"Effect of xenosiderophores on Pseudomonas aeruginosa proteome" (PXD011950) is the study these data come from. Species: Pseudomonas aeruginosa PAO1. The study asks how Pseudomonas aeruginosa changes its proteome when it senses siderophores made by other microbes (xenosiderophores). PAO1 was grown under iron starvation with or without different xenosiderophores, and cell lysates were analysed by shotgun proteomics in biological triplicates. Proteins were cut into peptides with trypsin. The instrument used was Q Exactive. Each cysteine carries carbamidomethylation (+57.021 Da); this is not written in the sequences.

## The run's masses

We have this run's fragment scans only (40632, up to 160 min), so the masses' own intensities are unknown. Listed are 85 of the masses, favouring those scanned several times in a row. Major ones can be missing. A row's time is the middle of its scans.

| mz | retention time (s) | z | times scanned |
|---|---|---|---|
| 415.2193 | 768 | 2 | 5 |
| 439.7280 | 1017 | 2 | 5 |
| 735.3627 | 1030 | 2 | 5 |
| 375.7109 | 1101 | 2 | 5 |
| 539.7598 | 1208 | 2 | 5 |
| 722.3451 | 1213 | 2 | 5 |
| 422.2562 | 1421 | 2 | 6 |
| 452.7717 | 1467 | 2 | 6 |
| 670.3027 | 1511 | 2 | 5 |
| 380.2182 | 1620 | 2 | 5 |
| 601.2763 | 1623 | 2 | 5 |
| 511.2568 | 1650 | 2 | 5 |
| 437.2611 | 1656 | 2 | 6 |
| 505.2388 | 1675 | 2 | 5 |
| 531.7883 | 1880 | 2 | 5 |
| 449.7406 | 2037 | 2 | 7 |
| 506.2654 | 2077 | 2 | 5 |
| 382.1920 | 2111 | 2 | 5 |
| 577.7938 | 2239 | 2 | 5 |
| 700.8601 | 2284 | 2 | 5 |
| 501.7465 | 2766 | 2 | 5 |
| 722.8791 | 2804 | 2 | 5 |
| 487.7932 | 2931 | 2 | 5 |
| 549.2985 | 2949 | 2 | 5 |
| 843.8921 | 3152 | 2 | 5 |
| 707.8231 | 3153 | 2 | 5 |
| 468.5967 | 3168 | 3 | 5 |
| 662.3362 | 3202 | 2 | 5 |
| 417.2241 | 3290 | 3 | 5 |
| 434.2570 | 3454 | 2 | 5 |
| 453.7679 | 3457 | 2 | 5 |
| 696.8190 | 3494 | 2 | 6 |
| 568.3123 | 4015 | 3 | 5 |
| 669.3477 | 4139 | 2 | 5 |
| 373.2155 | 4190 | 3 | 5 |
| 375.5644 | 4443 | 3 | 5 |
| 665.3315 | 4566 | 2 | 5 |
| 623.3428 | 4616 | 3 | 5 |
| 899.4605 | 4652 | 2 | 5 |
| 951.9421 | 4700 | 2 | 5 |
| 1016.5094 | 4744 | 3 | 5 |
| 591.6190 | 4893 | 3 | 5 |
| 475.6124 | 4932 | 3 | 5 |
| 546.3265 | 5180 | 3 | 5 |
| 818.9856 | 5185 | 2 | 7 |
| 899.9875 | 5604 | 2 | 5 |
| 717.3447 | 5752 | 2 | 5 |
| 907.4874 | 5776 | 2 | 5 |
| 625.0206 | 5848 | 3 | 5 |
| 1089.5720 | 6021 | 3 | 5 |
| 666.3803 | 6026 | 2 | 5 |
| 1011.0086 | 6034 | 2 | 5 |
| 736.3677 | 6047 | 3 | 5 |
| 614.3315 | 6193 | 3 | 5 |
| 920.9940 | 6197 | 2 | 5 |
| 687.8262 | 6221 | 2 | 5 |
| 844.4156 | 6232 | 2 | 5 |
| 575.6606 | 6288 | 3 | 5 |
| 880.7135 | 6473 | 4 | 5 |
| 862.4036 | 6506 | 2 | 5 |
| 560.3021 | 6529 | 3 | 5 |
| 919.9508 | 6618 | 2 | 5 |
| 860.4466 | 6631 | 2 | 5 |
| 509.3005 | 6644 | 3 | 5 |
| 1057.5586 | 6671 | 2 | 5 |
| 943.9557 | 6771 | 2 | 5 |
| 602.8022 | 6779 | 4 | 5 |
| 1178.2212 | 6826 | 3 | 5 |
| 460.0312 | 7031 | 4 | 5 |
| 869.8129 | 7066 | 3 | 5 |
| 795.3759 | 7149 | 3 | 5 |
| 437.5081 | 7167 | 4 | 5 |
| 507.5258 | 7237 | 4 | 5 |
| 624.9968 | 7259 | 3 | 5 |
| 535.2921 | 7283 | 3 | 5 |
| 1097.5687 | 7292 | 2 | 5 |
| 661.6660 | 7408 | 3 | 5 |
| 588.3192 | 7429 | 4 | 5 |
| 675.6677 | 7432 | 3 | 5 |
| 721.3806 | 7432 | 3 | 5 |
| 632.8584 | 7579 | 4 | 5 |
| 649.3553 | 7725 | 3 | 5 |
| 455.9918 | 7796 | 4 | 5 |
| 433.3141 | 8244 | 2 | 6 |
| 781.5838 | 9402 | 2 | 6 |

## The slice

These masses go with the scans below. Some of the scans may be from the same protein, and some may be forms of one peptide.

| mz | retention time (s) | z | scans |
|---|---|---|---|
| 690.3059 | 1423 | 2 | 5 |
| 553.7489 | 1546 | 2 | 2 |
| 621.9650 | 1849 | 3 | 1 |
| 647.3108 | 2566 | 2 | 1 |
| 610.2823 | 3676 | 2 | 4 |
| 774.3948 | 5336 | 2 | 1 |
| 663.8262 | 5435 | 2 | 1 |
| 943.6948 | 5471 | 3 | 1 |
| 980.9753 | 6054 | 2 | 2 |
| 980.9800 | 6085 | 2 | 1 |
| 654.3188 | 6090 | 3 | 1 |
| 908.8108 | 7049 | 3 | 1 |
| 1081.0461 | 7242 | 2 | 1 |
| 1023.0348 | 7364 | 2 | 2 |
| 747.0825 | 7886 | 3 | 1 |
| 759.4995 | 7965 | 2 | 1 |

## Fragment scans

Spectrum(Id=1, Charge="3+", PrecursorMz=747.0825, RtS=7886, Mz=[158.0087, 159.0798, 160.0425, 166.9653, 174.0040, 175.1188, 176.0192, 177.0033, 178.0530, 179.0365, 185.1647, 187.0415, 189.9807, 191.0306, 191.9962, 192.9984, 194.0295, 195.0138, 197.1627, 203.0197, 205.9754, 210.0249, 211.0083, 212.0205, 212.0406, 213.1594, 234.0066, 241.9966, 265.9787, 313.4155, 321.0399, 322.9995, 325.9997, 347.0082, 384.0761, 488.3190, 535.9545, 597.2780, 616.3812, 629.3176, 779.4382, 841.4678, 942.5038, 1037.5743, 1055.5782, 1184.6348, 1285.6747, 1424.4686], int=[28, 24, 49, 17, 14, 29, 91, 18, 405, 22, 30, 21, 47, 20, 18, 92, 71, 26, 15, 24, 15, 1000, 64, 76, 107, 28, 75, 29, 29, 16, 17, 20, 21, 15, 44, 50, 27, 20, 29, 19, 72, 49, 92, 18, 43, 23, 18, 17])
Peptide call: VLASDLELLTEIYYQTLVR, 0.99
Fragment assignments: 175.1188 is y1, 185.1647 is a2, 213.1594 is b2, 488.3190 is y4, 616.3812 is y5, 779.4382 is y6, 841.4678 is b8, 942.5038 is y7, 1037.5743 is b10-H2O, 1184.6348 is b11, 1285.6747 is y10

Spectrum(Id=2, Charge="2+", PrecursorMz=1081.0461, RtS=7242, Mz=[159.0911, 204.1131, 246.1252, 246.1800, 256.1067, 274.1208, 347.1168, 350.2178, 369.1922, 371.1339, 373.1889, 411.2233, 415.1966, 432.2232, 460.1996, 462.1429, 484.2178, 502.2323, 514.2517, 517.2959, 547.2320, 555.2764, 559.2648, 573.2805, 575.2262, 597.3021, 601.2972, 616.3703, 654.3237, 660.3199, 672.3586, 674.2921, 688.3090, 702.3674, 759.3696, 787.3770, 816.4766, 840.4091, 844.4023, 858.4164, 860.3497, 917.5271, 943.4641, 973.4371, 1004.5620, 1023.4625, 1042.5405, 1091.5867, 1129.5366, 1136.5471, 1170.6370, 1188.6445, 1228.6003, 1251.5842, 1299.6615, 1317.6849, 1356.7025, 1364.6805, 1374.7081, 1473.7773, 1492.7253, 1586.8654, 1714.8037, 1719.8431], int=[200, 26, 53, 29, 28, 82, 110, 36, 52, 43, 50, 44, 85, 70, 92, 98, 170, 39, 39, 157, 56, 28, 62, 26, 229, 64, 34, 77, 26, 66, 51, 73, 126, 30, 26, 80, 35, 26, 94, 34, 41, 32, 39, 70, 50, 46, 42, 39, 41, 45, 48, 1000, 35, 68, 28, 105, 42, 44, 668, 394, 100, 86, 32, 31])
Peptide call: LDWCIVGEPSSTSLVGDVVK, 0.99
Fragment assignments: 159.0911 is imm. W, 246.1252 is internal CI-CO, 246.1800 is y2, 274.1208 is internal CI, 347.1168 is internal WC, 373.1889 is internal CIV, 415.1966 is b3, 460.1996 is internal WCI, 462.1429 is internal DWC, 517.2959 is y5, 547.2320 is a4, 559.2648 is internal WCIV, 575.2262 is b4, 616.3703 is y6, 660.3199 is a5, 688.3090 is b5, 787.3770 is b6, 816.4766 is y8, 844.4023 is b7, 917.5271 is y9, 973.4371 is b8, 1004.5620 is y10, 1091.5867 is y11, 1170.6370 is y12-H2O, 1188.6445 is y12, 1317.6849 is y13, 1356.7025 is y14-H2O, 1374.7081 is y14, 1473.7773 is y15, 1586.8654 is y16
Probable co-eluting peptide: TDNLNLGAIDLGTDDEFIAR, 2+, precursor 1082.03. Ions: 1136.5471 is y10, 1251.5842 is y11, 1492.7253 is y14, 1719.8431 is y16

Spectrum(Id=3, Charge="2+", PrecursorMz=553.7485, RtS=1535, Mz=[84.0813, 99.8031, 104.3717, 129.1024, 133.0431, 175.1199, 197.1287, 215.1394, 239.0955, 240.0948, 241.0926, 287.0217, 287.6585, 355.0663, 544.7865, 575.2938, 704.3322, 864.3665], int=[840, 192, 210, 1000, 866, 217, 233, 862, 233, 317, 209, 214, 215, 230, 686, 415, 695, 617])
Peptide call: ELCESNQAR, 0.99
Fragment assignments: 133.0431 is imm. C(cam), 175.1199 is y1, 215.1394 is a2, 575.2938 is y5, 704.3322 is y6, 864.3665 is y7

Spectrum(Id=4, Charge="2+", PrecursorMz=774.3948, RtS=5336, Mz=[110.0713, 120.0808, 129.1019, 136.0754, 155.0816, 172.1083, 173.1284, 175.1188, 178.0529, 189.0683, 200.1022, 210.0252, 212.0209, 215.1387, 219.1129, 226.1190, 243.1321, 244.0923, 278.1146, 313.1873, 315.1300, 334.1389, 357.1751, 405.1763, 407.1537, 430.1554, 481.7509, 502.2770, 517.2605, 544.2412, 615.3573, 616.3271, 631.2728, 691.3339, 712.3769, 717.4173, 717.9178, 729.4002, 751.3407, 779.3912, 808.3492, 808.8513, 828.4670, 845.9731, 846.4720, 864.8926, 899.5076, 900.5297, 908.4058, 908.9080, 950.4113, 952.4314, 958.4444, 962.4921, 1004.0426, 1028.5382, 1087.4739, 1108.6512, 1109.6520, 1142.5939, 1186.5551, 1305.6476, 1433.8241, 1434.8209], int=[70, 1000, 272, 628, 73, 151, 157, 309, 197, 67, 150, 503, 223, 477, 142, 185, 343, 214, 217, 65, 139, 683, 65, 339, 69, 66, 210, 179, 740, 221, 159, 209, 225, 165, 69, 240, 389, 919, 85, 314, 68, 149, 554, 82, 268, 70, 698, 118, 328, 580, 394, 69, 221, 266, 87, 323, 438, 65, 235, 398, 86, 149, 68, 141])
Peptide call: ELYNEAVNLNNVR, 0.99
Fragment assignments: 136.0754 is imm. Y, 175.1188 is y1, 215.1387 is a2, 243.1321 is b2, 315.1300 is internal NEA, 407.1537 is internal YNE, 502.2770 is y4, 615.3573 is y5, 631.2728 is b5-H2O, 712.3769 is y6-NH3, 729.4002 is y6, 828.4670 is y7, 899.5076 is y8, 1028.5382 is y9, 1142.5939 is y10, 1305.6476 is y11

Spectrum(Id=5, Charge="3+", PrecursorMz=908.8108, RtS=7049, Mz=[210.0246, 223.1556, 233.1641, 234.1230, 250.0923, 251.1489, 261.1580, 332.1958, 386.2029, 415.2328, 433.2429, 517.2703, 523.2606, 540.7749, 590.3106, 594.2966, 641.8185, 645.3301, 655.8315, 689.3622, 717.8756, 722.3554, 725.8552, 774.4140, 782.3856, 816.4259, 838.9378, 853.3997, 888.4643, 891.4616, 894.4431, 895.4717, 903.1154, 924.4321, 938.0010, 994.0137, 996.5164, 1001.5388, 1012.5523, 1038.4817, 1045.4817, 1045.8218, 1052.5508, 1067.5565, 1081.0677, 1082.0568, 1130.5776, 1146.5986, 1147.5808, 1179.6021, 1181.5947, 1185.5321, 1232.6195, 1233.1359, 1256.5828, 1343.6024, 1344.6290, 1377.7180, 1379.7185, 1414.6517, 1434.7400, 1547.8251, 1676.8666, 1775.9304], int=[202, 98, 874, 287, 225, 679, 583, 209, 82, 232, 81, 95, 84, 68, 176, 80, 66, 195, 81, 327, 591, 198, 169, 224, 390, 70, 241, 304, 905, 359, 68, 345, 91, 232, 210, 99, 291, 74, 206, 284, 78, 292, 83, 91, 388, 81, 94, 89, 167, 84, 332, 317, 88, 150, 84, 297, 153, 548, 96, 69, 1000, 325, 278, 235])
Peptide call: FIATMGTQVVELGPVNATIHQVNER, 0.99
Fragment assignments: 223.1556 is internal IH-CO, 233.1641 is a2, 251.1489 is internal IH, 261.1580 is b2, 332.1958 is b3, 386.2029 is internal GTQV, 415.2328 is b4-H2O, 433.2429 is b4, 517.2703 is y4, 645.3301 is y5, 689.3622 is y12^2+, 717.8756 is y13^2+, 722.3554 is b7, 774.4140 is y14^2+, 782.3856 is y6, 838.9378 is y15^2+, 888.4643 is y16^2+, 895.4717 is y7, 938.0010 is y17^2+, 996.5164 is y8, 1052.5508 is y19^2+, 1067.5565 is y9, 1081.0677 is y20^2+, 1146.5986 is y21^2+, 1181.5947 is y10, 1232.6195 is y23^2+, 1377.7180 is y12, 1434.7400 is y13, 1547.8251 is y14, 1676.8666 is y15, 1775.9304 is y16

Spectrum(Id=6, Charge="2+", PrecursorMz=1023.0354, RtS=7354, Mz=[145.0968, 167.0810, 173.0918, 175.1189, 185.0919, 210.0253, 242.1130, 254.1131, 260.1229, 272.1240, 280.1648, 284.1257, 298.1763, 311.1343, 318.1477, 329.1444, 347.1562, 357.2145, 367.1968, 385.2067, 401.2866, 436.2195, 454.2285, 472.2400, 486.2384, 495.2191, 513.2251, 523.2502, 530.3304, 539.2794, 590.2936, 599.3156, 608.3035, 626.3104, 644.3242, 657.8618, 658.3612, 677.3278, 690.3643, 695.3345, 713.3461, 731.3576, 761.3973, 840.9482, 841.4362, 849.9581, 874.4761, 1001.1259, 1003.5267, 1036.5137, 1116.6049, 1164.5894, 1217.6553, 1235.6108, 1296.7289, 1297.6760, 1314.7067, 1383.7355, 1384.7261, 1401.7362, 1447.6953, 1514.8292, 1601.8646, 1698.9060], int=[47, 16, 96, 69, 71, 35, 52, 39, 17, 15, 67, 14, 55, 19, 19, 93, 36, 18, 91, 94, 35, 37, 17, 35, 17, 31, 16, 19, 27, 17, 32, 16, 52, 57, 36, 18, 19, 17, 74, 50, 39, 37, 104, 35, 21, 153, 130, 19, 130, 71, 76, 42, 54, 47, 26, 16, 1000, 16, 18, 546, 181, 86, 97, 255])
Peptide call: TASSPSLSPTLELACELIR, 0.99
Fragment assignments: 145.0968 is a2, 167.0810 is internal SP-H2O, 173.0918 is b2, 175.1189 is y1, 185.0919 is internal SP, 242.1130 is b3-H2O, 254.1131 is internal SSP-H2O, 260.1229 is b3, 272.1240 is internal SSP, 280.1648 is internal PSL-H2O, 298.1763 is internal PSL, 329.1444 is b4-H2O, 347.1562 is b4, 385.2067 is internal SPSL, 401.2866 is y3, 513.2251 is b6-H2O, 530.3304 is y4, 626.3104 is b7-H2O, 644.3242 is b7, 657.8618 is y11^2+, 658.3612 is y11^2+ 13C, 690.3643 is y5, 713.3461 is b8-H2O, 731.3576 is b8, 761.3973 is y6, 840.9482 is y15-H2O^2+, 841.4362 is y15-NH3^2+, 849.9581 is y15^2+, 874.4761 is y7, 1003.5267 is y8, 1116.6049 is y9, 1217.6553 is y10, 1297.6760 is y11-NH3, 1314.7067 is y11, 1383.7355 is y12-H2O, 1384.7261 is y12-NH3, 1401.7362 is y12, 1514.8292 is y13, 1601.8646 is y14, 1698.9060 is y15

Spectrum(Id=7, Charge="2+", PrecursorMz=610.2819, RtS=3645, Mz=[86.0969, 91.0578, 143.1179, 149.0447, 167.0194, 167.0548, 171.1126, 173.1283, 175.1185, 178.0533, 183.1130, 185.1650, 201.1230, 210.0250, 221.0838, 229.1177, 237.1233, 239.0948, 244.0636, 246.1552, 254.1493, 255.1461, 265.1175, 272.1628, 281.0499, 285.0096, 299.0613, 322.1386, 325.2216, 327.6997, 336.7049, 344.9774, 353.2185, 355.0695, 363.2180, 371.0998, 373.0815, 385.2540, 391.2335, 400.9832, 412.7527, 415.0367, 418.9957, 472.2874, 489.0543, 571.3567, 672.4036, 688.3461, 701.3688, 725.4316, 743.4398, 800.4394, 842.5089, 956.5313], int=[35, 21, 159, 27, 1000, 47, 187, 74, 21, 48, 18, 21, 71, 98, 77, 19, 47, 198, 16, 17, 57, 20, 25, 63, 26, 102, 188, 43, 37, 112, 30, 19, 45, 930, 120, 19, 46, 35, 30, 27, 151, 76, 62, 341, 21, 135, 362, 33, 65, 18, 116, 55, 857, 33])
Peptide call: LDESSPMVDAR, 0.90
Fragment assignments: 86.0969 is imm. L/I, 175.1185 is y1, 201.1230 is a2, 229.1177 is b2, 246.1552 is y2, 688.3461 is y6

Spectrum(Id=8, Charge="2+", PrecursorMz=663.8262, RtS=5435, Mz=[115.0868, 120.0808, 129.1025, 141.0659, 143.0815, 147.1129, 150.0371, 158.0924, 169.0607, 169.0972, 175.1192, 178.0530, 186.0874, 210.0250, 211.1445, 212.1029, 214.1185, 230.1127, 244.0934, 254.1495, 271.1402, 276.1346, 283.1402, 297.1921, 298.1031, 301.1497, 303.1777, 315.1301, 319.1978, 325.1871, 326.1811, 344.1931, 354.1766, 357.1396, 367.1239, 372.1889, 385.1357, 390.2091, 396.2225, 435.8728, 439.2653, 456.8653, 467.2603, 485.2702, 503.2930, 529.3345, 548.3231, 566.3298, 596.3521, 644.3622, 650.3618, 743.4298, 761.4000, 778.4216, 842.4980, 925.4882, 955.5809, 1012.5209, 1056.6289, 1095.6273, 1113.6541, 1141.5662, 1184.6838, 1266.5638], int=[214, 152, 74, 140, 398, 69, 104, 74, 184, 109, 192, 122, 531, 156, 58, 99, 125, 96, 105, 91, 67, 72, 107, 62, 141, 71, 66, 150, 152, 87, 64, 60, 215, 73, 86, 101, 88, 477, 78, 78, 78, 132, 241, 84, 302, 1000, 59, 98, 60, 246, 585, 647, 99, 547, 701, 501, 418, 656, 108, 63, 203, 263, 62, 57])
Peptide call: ANESFQFLSQR, 0.99
Fragment assignments: 120.0808 is imm. F, 158.0924 is a2, 169.0607 is b2-NH3, 175.1192 is y1, 186.0874 is b2, 298.1031 is b3-NH3, 303.1777 is y2, 315.1301 is b3, 385.1357 is b4-NH3, 390.2091 is y3, 503.2930 is y4, 650.3618 is y5, 761.4000 is y6-NH3, 778.4216 is y6, 925.4882 is y7, 1012.5209 is y8, 1141.5662 is y9
Probable co-eluting peptide: AAAGTLVVDPLTAK, 2+, precursor 663.89. Ions: 143.0815 is b2, 147.1129 is y1, 214.1185 is b3, 271.1402 is b4, 319.1978 is y3, 372.1889 is b5, 485.2702 is b6, 529.3345 is y5, 644.3622 is y6, 743.4298 is y7, 842.4980 is y8, 955.5809 is y9, 1056.6289 is y10, 1113.6541 is y11, 1184.6838 is y12

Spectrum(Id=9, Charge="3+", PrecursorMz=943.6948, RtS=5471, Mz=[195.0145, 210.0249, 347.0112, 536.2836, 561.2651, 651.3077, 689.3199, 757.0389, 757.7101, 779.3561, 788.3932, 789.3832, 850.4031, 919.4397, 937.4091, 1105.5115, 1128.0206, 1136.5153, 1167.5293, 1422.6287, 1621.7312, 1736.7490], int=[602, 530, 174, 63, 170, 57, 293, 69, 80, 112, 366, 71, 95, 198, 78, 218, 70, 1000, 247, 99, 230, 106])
Peptide call: not identified

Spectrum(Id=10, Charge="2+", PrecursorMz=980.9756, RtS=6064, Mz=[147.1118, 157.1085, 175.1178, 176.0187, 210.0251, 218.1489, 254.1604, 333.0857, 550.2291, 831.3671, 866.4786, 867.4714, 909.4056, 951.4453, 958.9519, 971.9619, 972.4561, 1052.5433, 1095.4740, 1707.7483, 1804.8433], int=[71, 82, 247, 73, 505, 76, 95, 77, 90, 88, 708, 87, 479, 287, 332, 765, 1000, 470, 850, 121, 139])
Peptide call: RPSVTPLDADCQALMMR, 0.90
Fragment assignments: 157.1085 is y1-H2O, 175.1178 is y1, 254.1604 is b2, 866.4786 is b8, 909.4056 is y7, 971.9619 is precursor-H2O^2+, 972.4561 is precursor-NH3^2+, 1052.5433 is b10, 1095.4740 is y9, 1804.8433 is y16

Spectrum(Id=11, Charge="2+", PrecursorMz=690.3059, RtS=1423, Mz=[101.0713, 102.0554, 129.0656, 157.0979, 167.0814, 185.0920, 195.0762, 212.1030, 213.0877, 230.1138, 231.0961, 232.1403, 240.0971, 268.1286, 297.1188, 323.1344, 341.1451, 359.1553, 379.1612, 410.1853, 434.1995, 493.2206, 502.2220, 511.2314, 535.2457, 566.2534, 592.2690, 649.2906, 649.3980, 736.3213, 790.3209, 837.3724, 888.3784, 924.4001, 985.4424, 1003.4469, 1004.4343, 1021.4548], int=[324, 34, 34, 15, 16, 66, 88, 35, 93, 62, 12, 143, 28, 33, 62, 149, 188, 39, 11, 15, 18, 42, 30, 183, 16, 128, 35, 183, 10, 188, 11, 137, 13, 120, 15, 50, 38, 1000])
Peptide call: ETQPSTSGGTSDGR, 0.99
Fragment assignments: 101.0713 is imm. Q, 102.0554 is a1, 157.0979 is internal PS-CO, 167.0814 is internal PS-H2O, 185.0920 is internal PS, 212.1030 is internal TQ-H2O, 213.0877 is b2-H2O, 230.1138 is internal TQ, 231.0961 is b2, 232.1403 is y2, 341.1451 is b3-H2O, 359.1553 is b3, 410.1853 is y9-H2O^2+, 434.1995 is y4, 502.2220 is y11-H2O^2+, 511.2314 is y11^2+, 535.2457 is y5, 566.2534 is y12-H2O^2+, 592.2690 is y6, 649.2906 is y7, 736.3213 is y8, 837.3724 is y9, 924.4001 is y10, 1003.4469 is y11-H2O, 1004.4343 is y11-NH3, 1021.4548 is y11

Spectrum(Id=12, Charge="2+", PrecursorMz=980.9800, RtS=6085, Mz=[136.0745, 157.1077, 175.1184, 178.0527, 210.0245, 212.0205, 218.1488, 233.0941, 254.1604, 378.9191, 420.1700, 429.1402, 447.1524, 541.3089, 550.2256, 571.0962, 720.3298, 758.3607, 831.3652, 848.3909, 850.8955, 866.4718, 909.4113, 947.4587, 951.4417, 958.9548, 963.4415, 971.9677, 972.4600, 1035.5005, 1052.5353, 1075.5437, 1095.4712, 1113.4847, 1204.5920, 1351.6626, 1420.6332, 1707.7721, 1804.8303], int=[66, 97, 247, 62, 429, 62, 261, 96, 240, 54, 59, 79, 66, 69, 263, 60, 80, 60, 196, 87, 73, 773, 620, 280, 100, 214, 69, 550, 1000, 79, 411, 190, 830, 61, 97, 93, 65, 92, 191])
Same precursor as scan 10 and at about the same time. The peaks in common include scan 10's b2, b8, b10, y1, y7, y9 and y16.
Peptide call: RPSVTPLDADCQALMMR, 0.90
Fragment assignments: 157.1077 is y1-H2O, 175.1184 is y1, 254.1604 is b2, 420.1700 is y3-NH3, 541.3089 is b5, 866.4718 is b8, 909.4113 is y7, 971.9677 is precursor-H2O^2+, 972.4600 is precursor-NH3^2+, 1035.5005 is b10-NH3, 1052.5353 is b10, 1095.4712 is y9, 1420.6332 is y12, 1707.7721 is y15, 1804.8303 is y16

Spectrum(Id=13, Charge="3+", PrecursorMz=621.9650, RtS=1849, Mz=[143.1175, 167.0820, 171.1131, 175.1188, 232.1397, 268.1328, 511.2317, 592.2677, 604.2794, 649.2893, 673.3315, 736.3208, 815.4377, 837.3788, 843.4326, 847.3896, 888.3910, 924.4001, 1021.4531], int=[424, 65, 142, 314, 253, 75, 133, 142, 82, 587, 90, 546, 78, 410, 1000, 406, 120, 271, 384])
Compared with scan 11, this peptide measures about 484.28 Da heavier. Shared peaks include that scan's y2, y6, y7, y8, y10, y11 and y11^2+. Moved by the same mass: that scan's b3 to 843.4326 (b8 here).
Peptide call: AVTGRETQPSTSGGTSDGR, 0.99
Fragment assignments: 143.1175 is a2, 171.1131 is b2, 175.1188 is y1, 232.1397 is y2, 511.2317 is y11^2+, 592.2677 is y6, 649.2893 is y7, 736.3208 is y8, 815.4377 is a8, 843.4326 is b8, 847.3896 is y17^2+, 924.4001 is y10, 1021.4531 is y11

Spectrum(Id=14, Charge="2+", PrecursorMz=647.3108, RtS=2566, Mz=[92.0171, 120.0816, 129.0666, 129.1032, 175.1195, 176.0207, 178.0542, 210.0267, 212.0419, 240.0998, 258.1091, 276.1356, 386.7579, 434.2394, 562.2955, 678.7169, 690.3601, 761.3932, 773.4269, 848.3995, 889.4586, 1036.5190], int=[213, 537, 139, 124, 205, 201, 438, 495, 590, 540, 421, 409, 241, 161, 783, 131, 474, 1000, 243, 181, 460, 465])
Peptide call: EQFQAQGAASTR, 0.99
Fragment assignments: 120.0816 is imm. F, 129.0666 is internal GA, 175.1195 is y1, 240.0998 is b2-H2O, 258.1091 is b2, 276.1356 is internal QF, 434.2394 is y4, 562.2955 is y6, 690.3601 is y7, 761.3932 is y8, 889.4586 is y9, 1036.5190 is y10

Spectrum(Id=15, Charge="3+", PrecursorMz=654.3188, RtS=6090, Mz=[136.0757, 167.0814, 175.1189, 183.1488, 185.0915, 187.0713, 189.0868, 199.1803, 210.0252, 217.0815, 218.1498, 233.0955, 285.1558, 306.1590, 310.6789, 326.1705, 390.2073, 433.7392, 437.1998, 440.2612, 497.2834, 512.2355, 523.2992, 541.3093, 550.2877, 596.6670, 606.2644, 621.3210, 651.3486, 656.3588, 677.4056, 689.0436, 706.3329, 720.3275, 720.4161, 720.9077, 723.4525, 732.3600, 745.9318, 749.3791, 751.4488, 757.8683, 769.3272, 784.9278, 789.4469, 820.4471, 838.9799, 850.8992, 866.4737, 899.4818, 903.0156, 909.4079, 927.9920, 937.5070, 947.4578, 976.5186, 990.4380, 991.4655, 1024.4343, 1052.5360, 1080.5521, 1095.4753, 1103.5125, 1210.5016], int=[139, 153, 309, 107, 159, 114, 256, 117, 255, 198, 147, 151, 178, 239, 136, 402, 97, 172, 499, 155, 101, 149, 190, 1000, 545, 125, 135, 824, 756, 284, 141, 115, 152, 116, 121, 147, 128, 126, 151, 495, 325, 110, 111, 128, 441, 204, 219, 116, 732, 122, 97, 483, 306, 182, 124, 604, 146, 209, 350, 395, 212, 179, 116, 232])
The same neutral mass as scan 10, at another charge and at about the same time. Recurring here: that scan's b8, b10, y1, y7 and y9.
Peptide call: RPSVTPLDADCQALMMR, 0.99
Fragment assignments: 167.0814 is internal PS-H2O, 175.1189 is y1, 185.0915 is internal PS, 187.0713 is internal DA, 306.1590 is y2, 310.6789 is b6-H2O^2+, 326.1705 is internal PLD, 433.7392 is b8^2+, 437.1998 is y3, 440.2612 is b4, 512.2355 is internal PLDAD, 523.2992 is b5-H2O, 541.3093 is b5, 550.2877 is y4, 621.3210 is y5, 706.3329 is b13^2+, 723.4525 is a7, 749.3791 is y6, 751.4488 is b7, 866.4737 is b8, 909.4079 is y7, 937.5070 is b9, 1024.4343 is y8, 1052.5360 is b10, 1095.4753 is y9, 1210.5016 is y10

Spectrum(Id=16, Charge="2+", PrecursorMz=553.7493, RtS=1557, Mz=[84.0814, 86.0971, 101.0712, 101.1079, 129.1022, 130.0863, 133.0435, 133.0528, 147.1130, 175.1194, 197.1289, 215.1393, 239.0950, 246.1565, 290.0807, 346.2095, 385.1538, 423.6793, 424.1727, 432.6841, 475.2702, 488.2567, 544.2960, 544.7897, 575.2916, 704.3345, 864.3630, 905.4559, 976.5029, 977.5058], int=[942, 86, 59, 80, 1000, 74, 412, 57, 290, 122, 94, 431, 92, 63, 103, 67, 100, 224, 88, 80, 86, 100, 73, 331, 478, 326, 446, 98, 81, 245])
The same precursor as scan 3 and at about the same time. Shared peaks include that scan's y1, y5, y6 and y7.
Peptide call: ELCESNQAR, 0.99
Fragment assignments: 86.0971 is imm. L/I, 101.0712 is imm. Q, 133.0435 is imm. C(cam), 175.1194 is y1, 215.1393 is a2, 246.1565 is y2, 385.1538 is b3-H2O, 423.6793 is y7-H2O^2+, 424.1727 is y7-NH3^2+, 432.6841 is y7^2+, 488.2567 is y4, 575.2916 is y5, 704.3345 is y6, 864.3630 is y7

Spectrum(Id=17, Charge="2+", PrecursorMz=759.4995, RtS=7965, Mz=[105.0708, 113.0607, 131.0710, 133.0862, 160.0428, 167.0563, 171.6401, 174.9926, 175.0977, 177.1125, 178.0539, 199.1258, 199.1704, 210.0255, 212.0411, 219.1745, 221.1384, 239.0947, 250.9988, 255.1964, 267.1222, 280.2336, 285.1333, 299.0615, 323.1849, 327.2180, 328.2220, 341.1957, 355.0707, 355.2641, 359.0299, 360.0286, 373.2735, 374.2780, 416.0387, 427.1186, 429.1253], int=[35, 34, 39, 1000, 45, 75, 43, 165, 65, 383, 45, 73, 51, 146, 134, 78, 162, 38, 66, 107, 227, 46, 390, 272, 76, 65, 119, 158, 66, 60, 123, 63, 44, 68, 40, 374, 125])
Peptide call: none found

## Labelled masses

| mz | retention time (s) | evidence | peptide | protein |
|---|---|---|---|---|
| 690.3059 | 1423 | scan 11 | ETQPSTSGGTSDGR | dapE |
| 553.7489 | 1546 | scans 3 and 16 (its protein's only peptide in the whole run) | ELCESNQAR | pilS (rests on one peptide) |
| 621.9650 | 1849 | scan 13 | AVTGRETQPSTSGGTSDGR | dapE |
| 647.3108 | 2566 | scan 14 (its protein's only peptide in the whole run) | EQFQAQGAASTR | fecA (rests on one peptide) |
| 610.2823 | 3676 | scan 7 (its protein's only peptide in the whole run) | LDESSPMVDAR | tadA (rests on one peptide) |
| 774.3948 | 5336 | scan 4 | ELYNEAVNLNNVR | LemA family protein (Q9HW33) |
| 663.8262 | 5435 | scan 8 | ANESFQFLSQR | LemA family protein (Q9HW33) |
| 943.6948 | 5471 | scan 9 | no label | - |
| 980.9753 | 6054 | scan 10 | RPSVTPLDADCQALMMR | dapE |
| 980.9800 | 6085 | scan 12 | RPSVTPLDADCQALMMR | dapE |
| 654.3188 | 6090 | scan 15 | RPSVTPLDADCQALMMR | dapE |
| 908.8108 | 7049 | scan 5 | FIATMGTQVVELGPVNATIHQVNER | dapE |
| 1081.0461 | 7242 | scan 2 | LDWCIVGEPSSTSLVGDVVK | dapE |
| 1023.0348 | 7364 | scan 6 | TASSPSLSPTLELACELIR | dapE |
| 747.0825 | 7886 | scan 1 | VLASDLELLTEIYYQTLVR | dapE |
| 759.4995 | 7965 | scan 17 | no label | - |

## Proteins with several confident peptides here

- Scans 1, 2, 5, 6, 10, 11, 12, 13 and 15: 7 peptides of Succinyl-diaminopimelate desuccinylase (dapE, Q9I4H5). These scans cover residues 2-37, 163-182 and 318-380 of its 383 residues.
- Scans 4 and 8: 2 peptides of LemA family protein (PA4369, Q9HW33). These scans cover residues 117-127 and 140-152 of its 190 residues.